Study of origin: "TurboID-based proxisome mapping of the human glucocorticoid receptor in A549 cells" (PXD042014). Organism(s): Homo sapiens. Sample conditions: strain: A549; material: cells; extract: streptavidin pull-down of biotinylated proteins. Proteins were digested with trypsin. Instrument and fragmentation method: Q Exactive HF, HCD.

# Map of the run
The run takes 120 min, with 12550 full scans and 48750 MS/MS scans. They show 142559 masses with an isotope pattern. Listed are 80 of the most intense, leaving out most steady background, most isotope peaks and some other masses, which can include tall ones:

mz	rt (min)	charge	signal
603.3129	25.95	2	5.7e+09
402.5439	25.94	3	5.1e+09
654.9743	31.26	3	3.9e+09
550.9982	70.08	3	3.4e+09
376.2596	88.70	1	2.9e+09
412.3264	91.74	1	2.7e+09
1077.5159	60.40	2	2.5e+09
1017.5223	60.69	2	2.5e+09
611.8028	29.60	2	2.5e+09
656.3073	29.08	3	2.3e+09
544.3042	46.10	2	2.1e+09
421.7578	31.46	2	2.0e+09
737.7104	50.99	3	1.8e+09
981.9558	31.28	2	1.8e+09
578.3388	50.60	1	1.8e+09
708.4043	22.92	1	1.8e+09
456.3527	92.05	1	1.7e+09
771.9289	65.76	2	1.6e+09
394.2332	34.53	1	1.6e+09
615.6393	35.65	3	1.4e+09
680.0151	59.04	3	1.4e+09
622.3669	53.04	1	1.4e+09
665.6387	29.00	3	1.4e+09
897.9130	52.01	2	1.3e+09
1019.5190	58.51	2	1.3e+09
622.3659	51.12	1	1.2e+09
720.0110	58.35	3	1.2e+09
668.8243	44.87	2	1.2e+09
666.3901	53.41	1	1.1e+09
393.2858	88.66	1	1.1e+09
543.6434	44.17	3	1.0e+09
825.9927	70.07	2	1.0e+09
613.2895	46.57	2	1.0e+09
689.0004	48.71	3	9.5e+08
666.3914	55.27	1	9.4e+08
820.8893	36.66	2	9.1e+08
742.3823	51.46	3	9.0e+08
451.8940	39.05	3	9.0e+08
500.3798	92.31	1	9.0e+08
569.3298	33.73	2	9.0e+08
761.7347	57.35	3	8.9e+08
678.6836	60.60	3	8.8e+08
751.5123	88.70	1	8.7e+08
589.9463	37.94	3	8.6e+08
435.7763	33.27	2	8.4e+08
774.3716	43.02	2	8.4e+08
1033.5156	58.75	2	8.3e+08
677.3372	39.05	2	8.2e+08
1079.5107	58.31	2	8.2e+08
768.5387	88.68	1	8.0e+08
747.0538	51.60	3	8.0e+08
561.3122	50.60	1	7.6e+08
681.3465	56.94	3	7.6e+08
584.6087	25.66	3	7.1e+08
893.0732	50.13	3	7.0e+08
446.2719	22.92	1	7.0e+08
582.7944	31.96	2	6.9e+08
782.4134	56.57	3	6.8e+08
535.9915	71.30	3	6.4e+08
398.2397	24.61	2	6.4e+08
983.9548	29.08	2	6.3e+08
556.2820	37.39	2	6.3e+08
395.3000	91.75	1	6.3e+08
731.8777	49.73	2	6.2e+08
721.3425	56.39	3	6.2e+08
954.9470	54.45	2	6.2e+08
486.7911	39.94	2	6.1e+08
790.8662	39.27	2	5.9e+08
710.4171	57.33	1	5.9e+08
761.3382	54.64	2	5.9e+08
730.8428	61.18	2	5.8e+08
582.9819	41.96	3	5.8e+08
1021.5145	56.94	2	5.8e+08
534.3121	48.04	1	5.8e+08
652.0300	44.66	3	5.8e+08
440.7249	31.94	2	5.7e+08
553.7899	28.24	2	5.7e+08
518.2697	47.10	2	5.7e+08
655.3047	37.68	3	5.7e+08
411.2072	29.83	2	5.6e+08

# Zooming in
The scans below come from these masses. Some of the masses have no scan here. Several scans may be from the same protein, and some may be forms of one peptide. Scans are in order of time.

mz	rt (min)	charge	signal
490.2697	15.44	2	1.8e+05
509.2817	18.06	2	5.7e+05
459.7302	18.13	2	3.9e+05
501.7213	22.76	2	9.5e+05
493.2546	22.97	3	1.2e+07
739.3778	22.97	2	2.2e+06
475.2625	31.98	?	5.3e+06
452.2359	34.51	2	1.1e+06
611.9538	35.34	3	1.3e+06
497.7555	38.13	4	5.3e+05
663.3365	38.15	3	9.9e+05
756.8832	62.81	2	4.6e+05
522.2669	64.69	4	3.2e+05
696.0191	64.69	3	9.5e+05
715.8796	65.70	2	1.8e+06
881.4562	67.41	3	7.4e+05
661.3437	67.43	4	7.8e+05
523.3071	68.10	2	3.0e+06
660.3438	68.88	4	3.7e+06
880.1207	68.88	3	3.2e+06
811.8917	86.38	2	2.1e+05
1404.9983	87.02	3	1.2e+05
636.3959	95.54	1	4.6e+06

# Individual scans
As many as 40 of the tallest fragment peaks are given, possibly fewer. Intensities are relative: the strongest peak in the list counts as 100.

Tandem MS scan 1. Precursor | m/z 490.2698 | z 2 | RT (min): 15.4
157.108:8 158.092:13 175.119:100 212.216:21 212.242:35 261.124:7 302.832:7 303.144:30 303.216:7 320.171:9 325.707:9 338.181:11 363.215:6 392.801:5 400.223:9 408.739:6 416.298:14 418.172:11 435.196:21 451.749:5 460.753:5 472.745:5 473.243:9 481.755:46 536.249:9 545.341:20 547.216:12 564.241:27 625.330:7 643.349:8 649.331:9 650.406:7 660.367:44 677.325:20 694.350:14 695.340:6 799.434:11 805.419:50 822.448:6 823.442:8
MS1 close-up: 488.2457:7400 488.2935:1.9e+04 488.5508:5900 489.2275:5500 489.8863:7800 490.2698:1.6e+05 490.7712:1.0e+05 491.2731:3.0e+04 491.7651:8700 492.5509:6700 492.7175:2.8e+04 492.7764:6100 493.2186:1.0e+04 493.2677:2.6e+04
Sequence: YRDELKR [99%]
Annotated peaks: 175.119 [y1] | 303.216 [y2] | 416.298 [y3] | 545.341 [y4] | 660.367 [y5] | 408.739 [y6(2+)] | 320.171 [b2] | 435.196 [b3] | 564.241 [b4] | 677.325 [b5] | 805.419 [b6] | 157.108 [y1-H2O] | 158.092 [y1-NH3] | 400.223 [y6-NH3(2+)] | 303.144 [b2-NH3] | 418.172 [b3-NH3] | 547.216 [b4-NH3] | 536.249 [a4] | 649.331 [a5] | 481.755 [parent-NH3(2+)]

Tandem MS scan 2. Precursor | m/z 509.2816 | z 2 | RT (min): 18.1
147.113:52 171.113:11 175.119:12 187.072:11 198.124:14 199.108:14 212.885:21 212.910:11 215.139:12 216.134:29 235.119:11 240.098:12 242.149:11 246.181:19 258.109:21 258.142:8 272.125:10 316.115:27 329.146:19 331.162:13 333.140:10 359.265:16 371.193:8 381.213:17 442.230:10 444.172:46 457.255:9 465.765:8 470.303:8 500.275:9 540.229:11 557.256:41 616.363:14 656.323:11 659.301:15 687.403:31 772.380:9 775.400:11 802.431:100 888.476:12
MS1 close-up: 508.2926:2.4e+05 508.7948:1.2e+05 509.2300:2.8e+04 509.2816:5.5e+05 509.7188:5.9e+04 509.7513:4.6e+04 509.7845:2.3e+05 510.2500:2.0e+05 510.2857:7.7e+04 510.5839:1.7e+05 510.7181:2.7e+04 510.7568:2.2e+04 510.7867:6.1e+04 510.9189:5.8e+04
Sequence: SKDAEQLVK [99%]
Annotated peaks: 147.113 [y1] | 246.181 [y2] | 359.265 [y3] | 616.363 [y5] | 687.403 [y6] | 802.431 [y7] | 465.765 [y8(2+)] | 216.134 [b2] | 331.162 [b3] | 659.301 [b6] | 772.380 [b7] | 457.255 [y8-NH3(2+)] | 198.124 [b2-H2O] | 199.108 [b2-NH3] | 500.275 [parent-H2O(2+)] | 187.072 [int. DA] | 240.098 [int. EQ-H2O] | 242.149 [int. QL] | 258.109 [int. EQ] | 316.115 [int. DAE] | 329.146 [int. AEQ] | 371.193 [int. EQL] | 442.230 [int. AEQL] | 444.172 [int. DAEQ]

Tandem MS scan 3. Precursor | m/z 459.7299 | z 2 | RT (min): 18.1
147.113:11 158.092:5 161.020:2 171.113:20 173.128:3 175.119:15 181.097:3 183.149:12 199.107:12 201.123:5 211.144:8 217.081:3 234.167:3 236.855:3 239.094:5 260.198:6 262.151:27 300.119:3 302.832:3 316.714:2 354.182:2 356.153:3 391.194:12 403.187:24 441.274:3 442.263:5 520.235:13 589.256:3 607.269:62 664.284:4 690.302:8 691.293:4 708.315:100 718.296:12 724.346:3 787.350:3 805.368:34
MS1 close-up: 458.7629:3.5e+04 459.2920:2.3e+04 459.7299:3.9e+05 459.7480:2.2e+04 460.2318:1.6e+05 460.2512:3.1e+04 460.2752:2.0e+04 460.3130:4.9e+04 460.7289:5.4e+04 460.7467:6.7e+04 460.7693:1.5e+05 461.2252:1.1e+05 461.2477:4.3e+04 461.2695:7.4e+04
Sequence: LPTSEESR [99%]
Annotated peaks: 175.119 [y1] | 262.151 [y2] | 391.194 [y3] | 520.235 [y4] | 607.269 [y5] | 708.315 [y6] | 805.368 [y7] | 403.187 [y7(2+)] | 211.144 [b2] | 158.092 [y1-NH3] | 589.256 [y5-H2O] | 690.302 [y6-H2O] | 691.293 [y6-NH3] | 787.350 [y7-H2O] | 183.149 [a2] | 171.113 [int. PT-CO] | 181.097 [int. PT-H2O] | 199.107 [int. PT] | 217.081 [int. SE]

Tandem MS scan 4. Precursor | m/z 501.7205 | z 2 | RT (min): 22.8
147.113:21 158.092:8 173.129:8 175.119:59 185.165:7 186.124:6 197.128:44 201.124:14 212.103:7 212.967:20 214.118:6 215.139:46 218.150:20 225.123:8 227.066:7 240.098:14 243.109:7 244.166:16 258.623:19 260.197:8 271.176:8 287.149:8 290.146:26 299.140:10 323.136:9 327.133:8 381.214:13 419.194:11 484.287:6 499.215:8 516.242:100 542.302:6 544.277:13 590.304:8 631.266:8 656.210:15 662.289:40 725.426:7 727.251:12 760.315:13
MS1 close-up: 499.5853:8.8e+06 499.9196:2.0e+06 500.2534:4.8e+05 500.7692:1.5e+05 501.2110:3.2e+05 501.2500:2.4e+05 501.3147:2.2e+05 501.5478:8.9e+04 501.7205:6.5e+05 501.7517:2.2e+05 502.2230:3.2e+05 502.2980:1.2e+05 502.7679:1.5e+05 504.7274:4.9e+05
Sequence: EIEDPEDR [99%]
Annotated peaks: 175.119 [y1] | 290.146 [y2] | 419.194 [y3] | 516.242 [y4] | 258.623 [y4(2+)] | 631.266 [y5] | 760.315 [y6] | 158.092 [y1-NH3] | 499.215 [y4-NH3] | 225.123 [b2-H2O] | 215.139 [a2]

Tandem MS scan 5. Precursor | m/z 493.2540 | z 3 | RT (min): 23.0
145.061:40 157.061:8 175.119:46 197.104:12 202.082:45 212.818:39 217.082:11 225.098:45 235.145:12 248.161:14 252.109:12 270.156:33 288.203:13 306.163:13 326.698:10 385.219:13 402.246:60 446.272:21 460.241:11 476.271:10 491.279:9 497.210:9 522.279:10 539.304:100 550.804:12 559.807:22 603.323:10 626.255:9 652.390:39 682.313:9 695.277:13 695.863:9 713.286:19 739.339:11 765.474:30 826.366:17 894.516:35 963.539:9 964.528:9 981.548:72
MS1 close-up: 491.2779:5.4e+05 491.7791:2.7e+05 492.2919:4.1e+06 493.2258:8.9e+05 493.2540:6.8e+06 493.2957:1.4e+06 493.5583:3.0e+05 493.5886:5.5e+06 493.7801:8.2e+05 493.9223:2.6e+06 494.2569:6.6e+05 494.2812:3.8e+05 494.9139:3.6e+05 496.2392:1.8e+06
Sequence: SGGASHSELIHNLR [99%]
Annotated peaks: 175.119 [y1] | 288.203 [y2] | 402.246 [y3] | 539.304 [y4] | 270.156 [y4(2+)] | 652.390 [y5] | 326.698 [y5(2+)] | 765.474 [y6] | 894.516 [y7] | 981.548 [y8] | 491.279 [y8(2+)] | 559.807 [y9(2+)] | 603.323 [y10(2+)] | 695.863 [y13(2+)] | 145.061 [b2] | 202.082 [b3] | 497.210 [b6] | 713.286 [b8] | 826.366 [b9] | 385.219 [y3-NH3] | 522.279 [y4-NH3] | 963.539 [y8-H2O] | 964.528 [y8-NH3] | 550.804 [y9-H2O(2+)] | 695.277 [b8-H2O] | 197.104 [int. SH-CO] | 217.082 [int. SE] | 225.098 [int. SH] | 252.109 [int. HN]

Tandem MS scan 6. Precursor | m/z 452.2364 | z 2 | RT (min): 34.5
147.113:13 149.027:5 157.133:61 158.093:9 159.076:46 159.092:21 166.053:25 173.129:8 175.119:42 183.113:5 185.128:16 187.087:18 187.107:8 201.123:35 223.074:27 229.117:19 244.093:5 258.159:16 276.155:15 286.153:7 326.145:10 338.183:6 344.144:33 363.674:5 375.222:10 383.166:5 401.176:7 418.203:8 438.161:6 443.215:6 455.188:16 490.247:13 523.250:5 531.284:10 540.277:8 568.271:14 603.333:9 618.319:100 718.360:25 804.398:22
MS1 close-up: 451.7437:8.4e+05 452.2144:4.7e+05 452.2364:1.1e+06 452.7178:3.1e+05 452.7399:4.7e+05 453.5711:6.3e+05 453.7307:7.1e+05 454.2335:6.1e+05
Sequence: VWSLQDR [99%]
Annotated peaks: 175.119 [y1] | 418.203 [y3] | 531.284 [y4] | 618.319 [y5] | 804.398 [y6] | 286.153 [b2] | 158.093 [y1-NH3] | 401.176 [y3-NH3] | 258.159 [a2] | 159.092 [imm. W]

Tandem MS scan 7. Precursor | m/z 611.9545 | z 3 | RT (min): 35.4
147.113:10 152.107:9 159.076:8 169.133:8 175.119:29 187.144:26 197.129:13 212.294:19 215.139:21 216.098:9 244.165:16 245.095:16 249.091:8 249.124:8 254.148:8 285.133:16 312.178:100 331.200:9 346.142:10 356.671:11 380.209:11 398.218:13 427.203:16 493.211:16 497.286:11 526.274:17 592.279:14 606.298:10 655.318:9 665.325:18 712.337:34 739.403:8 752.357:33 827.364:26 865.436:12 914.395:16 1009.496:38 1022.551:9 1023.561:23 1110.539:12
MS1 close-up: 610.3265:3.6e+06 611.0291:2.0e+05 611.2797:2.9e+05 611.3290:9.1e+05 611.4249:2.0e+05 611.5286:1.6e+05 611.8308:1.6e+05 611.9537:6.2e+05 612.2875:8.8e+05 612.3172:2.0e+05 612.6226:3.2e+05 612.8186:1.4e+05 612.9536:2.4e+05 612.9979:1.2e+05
Sequence: VPM[+15.9949]TFITNSN[+0.9840]GEVDHR [99%]
Annotated peaks: 175.119 [y1] | 312.178 [y2] | 427.203 [y3] | 526.274 [y4] | 655.318 [y5] | 712.337 [y6] | 356.671 [y6(2+)] | 827.364 [y7] | 914.395 [y8] | 197.129 [b2] | 592.279 [b5] | 169.133 [a2] | 187.144 [int. IT-CO] | 215.139 [int. IT] | 216.098 [int. TN] | 245.095 [int. PM[+15.9949]] | 249.091 [int. M[+15.9949]T] | 249.124 [int. TF] | 346.142 [int. PM[+15.9949]T] | 493.211 [int. PM[+15.9949]TF] | 606.298 [int. PM[+15.9949]TFI]

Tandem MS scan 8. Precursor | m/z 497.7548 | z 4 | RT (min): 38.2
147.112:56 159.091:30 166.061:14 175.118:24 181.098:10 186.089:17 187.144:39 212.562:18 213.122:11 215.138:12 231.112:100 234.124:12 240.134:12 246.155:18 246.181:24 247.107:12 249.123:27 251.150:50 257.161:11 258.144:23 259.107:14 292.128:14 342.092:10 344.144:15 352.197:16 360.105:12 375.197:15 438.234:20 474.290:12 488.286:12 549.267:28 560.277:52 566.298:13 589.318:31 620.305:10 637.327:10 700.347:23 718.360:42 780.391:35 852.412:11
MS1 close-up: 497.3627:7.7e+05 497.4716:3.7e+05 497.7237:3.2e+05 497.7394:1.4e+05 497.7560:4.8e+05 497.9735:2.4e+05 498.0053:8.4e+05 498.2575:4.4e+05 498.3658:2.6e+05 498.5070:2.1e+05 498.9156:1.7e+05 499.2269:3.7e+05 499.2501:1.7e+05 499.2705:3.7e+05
Sequence: LHTLEEEKEELAQYQK [90%]
Annotated peaks: 147.112 [y1] | 438.234 [y3] | 566.298 [y4] | 637.327 [y5] | 251.150 [b2] | 352.197 [b3] | 852.412 [b7] | 257.161 [y2-H2O] | 258.144 [y2-NH3] | 549.267 [y4-NH3] | 620.305 [y5-NH3]

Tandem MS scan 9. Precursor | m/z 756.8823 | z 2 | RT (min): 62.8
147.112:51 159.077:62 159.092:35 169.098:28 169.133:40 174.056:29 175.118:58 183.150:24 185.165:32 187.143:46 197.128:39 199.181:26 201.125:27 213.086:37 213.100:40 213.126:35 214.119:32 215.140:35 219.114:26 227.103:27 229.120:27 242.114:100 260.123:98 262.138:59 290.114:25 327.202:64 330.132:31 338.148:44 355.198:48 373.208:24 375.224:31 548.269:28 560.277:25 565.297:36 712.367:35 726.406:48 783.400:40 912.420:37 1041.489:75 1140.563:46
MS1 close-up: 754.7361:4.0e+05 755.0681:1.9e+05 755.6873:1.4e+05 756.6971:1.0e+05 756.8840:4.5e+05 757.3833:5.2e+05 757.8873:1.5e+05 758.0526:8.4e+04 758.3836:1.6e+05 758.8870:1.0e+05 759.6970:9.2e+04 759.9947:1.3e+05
Sequence: TGTLVEEAFW[+3.9949]IDK [90%]
Annotated peaks: 147.112 [y1] | 262.138 [y2] | 375.224 [y3] | 565.297 [y4] | 712.367 [y5] | 783.400 [y6] | 1041.489 [y8] | 1140.563 [y9] | 159.077 [b2] | 260.123 [b3] | 373.208 [b4] | 548.269 [y4-NH3] | 242.114 [b3-H2O] | 355.198 [b4-H2O] | 187.143 [int. TL-CO] | 197.128 [int. TL-H2O] | 201.125 [int. VE-CO] | 215.140 [int. TL] | 219.114 [int. AF] | 229.120 [int. VE] | 330.132 [int. EEA] | 338.148 [int. FW[+3.9949]] | 159.092 [imm. W]

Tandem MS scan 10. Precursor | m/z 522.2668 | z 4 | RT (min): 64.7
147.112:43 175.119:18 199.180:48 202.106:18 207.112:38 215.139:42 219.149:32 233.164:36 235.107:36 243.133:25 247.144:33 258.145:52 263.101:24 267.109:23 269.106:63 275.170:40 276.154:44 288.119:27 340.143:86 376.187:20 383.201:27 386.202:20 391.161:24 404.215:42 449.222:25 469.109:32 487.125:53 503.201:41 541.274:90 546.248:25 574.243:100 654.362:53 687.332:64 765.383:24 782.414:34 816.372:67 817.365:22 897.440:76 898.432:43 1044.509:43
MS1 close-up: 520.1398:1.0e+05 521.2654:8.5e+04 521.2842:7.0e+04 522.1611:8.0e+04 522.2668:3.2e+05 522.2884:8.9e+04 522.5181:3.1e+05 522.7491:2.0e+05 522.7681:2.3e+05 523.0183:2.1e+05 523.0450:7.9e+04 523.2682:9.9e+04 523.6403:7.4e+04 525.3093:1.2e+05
Sequence: MHAYALELLFDQLHEGAK [99%]
Annotated peaks: 147.112 [y1] | 275.170 [y3] | 404.215 [y4] | 541.274 [y5] | 654.362 [y6] | 782.414 [y7] | 897.440 [y8] | 449.222 [y8(2+)] | 1044.509 [y9] | 269.106 [b2] | 340.143 [b3] | 503.201 [b4] | 574.243 [b5] | 687.332 [b6] | 816.372 [b7] | 258.145 [y3-NH3] | 386.202 [y4-H2O] | 765.383 [y7-NH3] | 383.201 [y7-NH3(2+)] | 546.248 [a5] | 207.112 [int. AY-CO] | 215.139 [int. LE-CO] | 235.107 [int. AY] | 243.133 [int. LE] | 263.101 [int. FD] | 267.109 [int. HE] | 376.187 [int. LFD] | 391.161 [int. FDQ]

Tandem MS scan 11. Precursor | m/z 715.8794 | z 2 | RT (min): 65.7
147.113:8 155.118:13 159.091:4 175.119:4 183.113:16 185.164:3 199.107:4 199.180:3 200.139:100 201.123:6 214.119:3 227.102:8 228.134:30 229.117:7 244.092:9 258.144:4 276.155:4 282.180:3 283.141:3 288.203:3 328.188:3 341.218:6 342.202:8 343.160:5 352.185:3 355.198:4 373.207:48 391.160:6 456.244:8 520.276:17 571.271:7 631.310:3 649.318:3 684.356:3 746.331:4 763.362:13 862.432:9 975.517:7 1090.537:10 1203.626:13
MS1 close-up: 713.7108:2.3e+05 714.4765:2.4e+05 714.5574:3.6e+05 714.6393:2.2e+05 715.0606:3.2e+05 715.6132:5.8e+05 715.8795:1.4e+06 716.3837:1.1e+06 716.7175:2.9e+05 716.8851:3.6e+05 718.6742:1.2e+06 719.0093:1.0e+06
Sequence: NILDLVNEFPEK [99%]
Annotated peaks: 147.113 [y1] | 276.155 [y2] | 373.207 [y3] | 520.276 [y4] | 649.318 [y5] | 763.362 [y6] | 862.432 [y7] | 975.517 [y8] | 1090.537 [y9] | 1203.626 [y10] | 228.134 [b2] | 341.218 [b3] | 456.244 [b4] | 258.144 [y2-H2O] | 355.198 [y3-H2O] | 631.310 [y5-H2O] | 746.331 [y6-NH3] | 200.139 [a2] | 199.107 [int. PE-CO] | 201.123 [int. LD-CO] | 214.119 [int. VN] | 227.102 [int. PE] | 229.117 [int. LD] | 244.092 [int. NE] | 328.188 [int. DLV] | 342.202 [int. ILD] | 343.160 [int. VNE] | 391.160 [int. NEF]

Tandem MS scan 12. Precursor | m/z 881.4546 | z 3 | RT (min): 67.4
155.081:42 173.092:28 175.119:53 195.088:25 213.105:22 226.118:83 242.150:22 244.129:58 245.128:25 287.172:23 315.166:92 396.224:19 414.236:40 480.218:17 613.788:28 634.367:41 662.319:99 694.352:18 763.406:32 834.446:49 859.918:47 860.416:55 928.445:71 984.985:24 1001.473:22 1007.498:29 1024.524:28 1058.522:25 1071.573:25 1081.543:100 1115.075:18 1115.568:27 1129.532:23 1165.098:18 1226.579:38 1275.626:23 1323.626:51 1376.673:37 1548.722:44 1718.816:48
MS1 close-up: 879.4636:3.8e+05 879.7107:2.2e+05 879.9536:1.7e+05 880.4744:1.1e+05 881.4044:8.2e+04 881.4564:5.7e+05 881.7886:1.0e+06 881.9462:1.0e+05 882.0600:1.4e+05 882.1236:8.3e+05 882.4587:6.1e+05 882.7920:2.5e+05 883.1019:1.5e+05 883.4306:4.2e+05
Sequence: ATAAVIFLHGLGDTGHGW[+3.9949]AEAFAGIR [90%]
Annotated peaks: 175.119 [y1] | 634.367 [y6] | 763.406 [y7] | 834.446 [y8] | 1024.524 [y9] | 1081.543 [y10] | 1275.626 [y12] | 1376.673 [y13] | 1548.722 [y15] | 1718.816 [y17] | 859.918 [y17(2+)] | 928.445 [y18(2+)] | 984.985 [y19(2+)] | 1058.522 [y20(2+)] | 1115.075 [y21(2+)] | 173.092 [b2] | 244.129 [b3] | 315.166 [b4] | 414.236 [b5] | 1007.498 [y9-NH3] | 155.081 [b2-H2O] | 226.118 [b3-H2O] | 396.224 [b5-H2O] | 287.172 [a4] | 195.088 [int. HG] | 242.150 [int. AAV] | 860.416 [y17(2+) 13C] | 1115.568 [y21(2+) 13C]

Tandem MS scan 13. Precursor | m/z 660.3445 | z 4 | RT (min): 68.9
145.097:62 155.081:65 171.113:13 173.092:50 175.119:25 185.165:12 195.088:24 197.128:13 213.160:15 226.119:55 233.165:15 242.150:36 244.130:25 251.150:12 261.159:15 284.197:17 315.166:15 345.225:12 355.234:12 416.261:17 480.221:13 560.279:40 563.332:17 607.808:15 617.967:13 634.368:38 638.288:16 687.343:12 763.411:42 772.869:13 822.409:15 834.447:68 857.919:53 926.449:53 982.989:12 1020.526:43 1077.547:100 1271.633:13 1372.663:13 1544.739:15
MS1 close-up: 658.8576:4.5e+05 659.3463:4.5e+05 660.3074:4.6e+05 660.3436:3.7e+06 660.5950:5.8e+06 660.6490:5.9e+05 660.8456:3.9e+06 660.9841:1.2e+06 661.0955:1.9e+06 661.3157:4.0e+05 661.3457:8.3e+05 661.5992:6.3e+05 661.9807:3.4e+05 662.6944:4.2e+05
Against scan 12, this peptide measures about 3.99 Da lighter. Recurring here: that scan's b2, b3, b4, y1, y6, y7 and y8. Moved by the same mass, divided by the ion's charge: that scan's y9 to 1020.526, y10 to 1077.547, y12 to 1271.633, y17(2+) to 857.919, y18(2+) to 926.449.
Sequence: ATAAVIFLHGLGDTGHGWAEAFAGIR [99%]
Annotated peaks: 175.119 [y1] | 345.225 [y3] | 416.261 [y4] | 563.332 [y5] | 634.368 [y6] | 763.411 [y7] | 834.447 [y8] | 1020.526 [y9] | 1077.547 [y10] | 607.808 [y11(2+)] | 1271.633 [y12] | 772.869 [y15(2+)] | 857.919 [y17(2+)] | 926.449 [y18(2+)] | 617.967 [y18(3+)] | 982.989 [y19(2+)] | 173.092 [b2] | 244.130 [b3] | 315.166 [b4] | 155.081 [b2-H2O] | 226.119 [b3-H2O] | 145.097 [a2] | 171.113 [int. AV] | 185.165 [int. VI-CO] | 195.088 [int. HG] | 213.160 [int. VI] | 233.165 [int. IF-CO] | 242.150 [int. AAV] | 251.150 [int. LH] | 261.159 [int. IF] | 284.197 [int. AVI] | 355.234 [int. AAVI]

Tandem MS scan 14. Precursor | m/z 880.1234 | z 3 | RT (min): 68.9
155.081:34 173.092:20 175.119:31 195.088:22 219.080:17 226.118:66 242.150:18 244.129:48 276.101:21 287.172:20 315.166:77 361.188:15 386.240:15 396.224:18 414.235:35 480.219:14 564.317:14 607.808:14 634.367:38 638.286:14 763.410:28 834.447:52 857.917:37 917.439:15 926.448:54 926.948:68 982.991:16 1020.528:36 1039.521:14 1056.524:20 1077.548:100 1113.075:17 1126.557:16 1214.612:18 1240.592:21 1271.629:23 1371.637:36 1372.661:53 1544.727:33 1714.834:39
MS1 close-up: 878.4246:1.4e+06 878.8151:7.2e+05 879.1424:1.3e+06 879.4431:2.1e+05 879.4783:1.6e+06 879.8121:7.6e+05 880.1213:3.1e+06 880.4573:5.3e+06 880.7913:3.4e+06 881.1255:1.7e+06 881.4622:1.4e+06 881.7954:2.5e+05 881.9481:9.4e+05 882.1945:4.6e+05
Same neutral mass as scan 13, in a different charge state and at about the same time. Shared peaks include that scan's y8, y9, y10, y11(2+), y12, y17(2+), y18(2+) and y19(2+).
Sequence: ATAAVIFLHGLGDTGHGWAEAFAGIR [99%]
Annotated peaks: 175.119 [y1] | 634.367 [y6] | 763.410 [y7] | 834.447 [y8] | 1020.528 [y9] | 1077.548 [y10] | 1214.612 [y11] | 607.808 [y11(2+)] | 1271.629 [y12] | 1544.727 [y15] | 1714.834 [y17] | 857.917 [y17(2+)] | 926.448 [y18(2+)] | 982.991 [y19(2+)] | 1056.524 [y20(2+)] | 1113.075 [y21(2+)] | 173.092 [b2] | 244.129 [b3] | 315.166 [b4] | 414.235 [b5] | 917.439 [y18-H2O(2+)] | 155.081 [b2-H2O] | 226.118 [b3-H2O] | 396.224 [b5-H2O] | 287.172 [a4] | 386.240 [a5] | 195.088 [int. HG] | 242.150 [int. AAV] | 926.948 [y18(2+) 13C]

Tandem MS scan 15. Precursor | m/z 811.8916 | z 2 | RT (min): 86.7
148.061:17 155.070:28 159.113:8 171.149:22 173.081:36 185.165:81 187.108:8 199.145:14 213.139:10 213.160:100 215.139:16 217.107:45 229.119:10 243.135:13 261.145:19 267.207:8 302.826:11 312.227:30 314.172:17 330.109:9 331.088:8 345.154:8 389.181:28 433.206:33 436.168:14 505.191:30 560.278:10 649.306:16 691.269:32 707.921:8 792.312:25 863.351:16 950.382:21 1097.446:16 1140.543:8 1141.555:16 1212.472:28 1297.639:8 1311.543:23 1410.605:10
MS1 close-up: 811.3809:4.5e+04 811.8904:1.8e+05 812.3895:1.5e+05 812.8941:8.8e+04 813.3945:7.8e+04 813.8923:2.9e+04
Sequence: unidentified

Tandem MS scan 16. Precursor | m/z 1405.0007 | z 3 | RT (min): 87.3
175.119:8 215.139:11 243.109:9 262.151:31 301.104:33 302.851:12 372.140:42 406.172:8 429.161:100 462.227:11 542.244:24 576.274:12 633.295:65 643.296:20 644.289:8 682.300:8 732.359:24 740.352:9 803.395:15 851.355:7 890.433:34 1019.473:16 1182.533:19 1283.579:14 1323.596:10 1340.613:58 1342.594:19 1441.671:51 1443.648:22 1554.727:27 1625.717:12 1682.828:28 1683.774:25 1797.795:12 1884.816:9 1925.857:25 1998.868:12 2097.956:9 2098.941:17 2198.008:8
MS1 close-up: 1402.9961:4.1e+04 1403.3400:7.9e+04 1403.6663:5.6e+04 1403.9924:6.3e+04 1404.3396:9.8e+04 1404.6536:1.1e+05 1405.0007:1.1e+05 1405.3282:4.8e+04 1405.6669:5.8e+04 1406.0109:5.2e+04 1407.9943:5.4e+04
Sequence: unknown

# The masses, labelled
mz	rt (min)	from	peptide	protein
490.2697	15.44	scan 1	YRDELKR	MCM5
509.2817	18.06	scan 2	SKDAEQLVK	ZNF609
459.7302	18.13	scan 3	LPTSEESR	ZNF609
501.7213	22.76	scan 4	EIEDPEDR	CANX
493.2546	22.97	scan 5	SGGASHSELIHNLR	PCMT1
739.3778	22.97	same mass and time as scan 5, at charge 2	SGGASHSELIHNLR	PCMT1
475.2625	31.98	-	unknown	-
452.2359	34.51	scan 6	VWSLQDR	TBL3
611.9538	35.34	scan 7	VPM[+15.9949]TFITNSN[+0.9840]GEVDHR	ZNF281
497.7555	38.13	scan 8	LHTLEEEKEELAQYQK	SMC3
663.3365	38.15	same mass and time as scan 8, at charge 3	LHTLEEEKEELAQYQK	SMC3
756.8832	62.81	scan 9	TGTLVEEAFW[+3.9949]IDK	ACIN1
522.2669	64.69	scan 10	MHAYALELLFDQLHEGAK	PCMT1
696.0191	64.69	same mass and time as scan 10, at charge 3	MHAYALELLFDQLHEGAK	PCMT1
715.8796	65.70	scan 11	NILDLVNEFPEK	OXNAD1
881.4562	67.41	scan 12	ATAAVIFLHGLGDTGHGW[+3.9949]AEAFAGIR	LYPLA1
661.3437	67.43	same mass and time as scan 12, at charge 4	ATAAVIFLHGLGDTGHGW[+3.9949]AEAFAGIR	LYPLA1
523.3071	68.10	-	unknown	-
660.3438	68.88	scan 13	ATAAVIFLHGLGDTGHGWAEAFAGIR	LYPLA1
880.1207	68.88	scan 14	ATAAVIFLHGLGDTGHGWAEAFAGIR	LYPLA1
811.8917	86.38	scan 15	unknown	-
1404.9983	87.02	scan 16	unknown	-
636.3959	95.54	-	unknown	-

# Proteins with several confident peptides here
- Scans 2 and 3: 2 peptides of Zinc finger protein 609 (ZNF609, O15014). These scans cover residues 864-872 and 1193-1200 of its 1411 residues.
- Scans 5 and 10: 2 peptides of Protein-L-isoaspartate(D-aspartate) O-methyltransferase (PCMT1, P22061). These scans cover residues 5-18 and 64-81 of its 227 residues.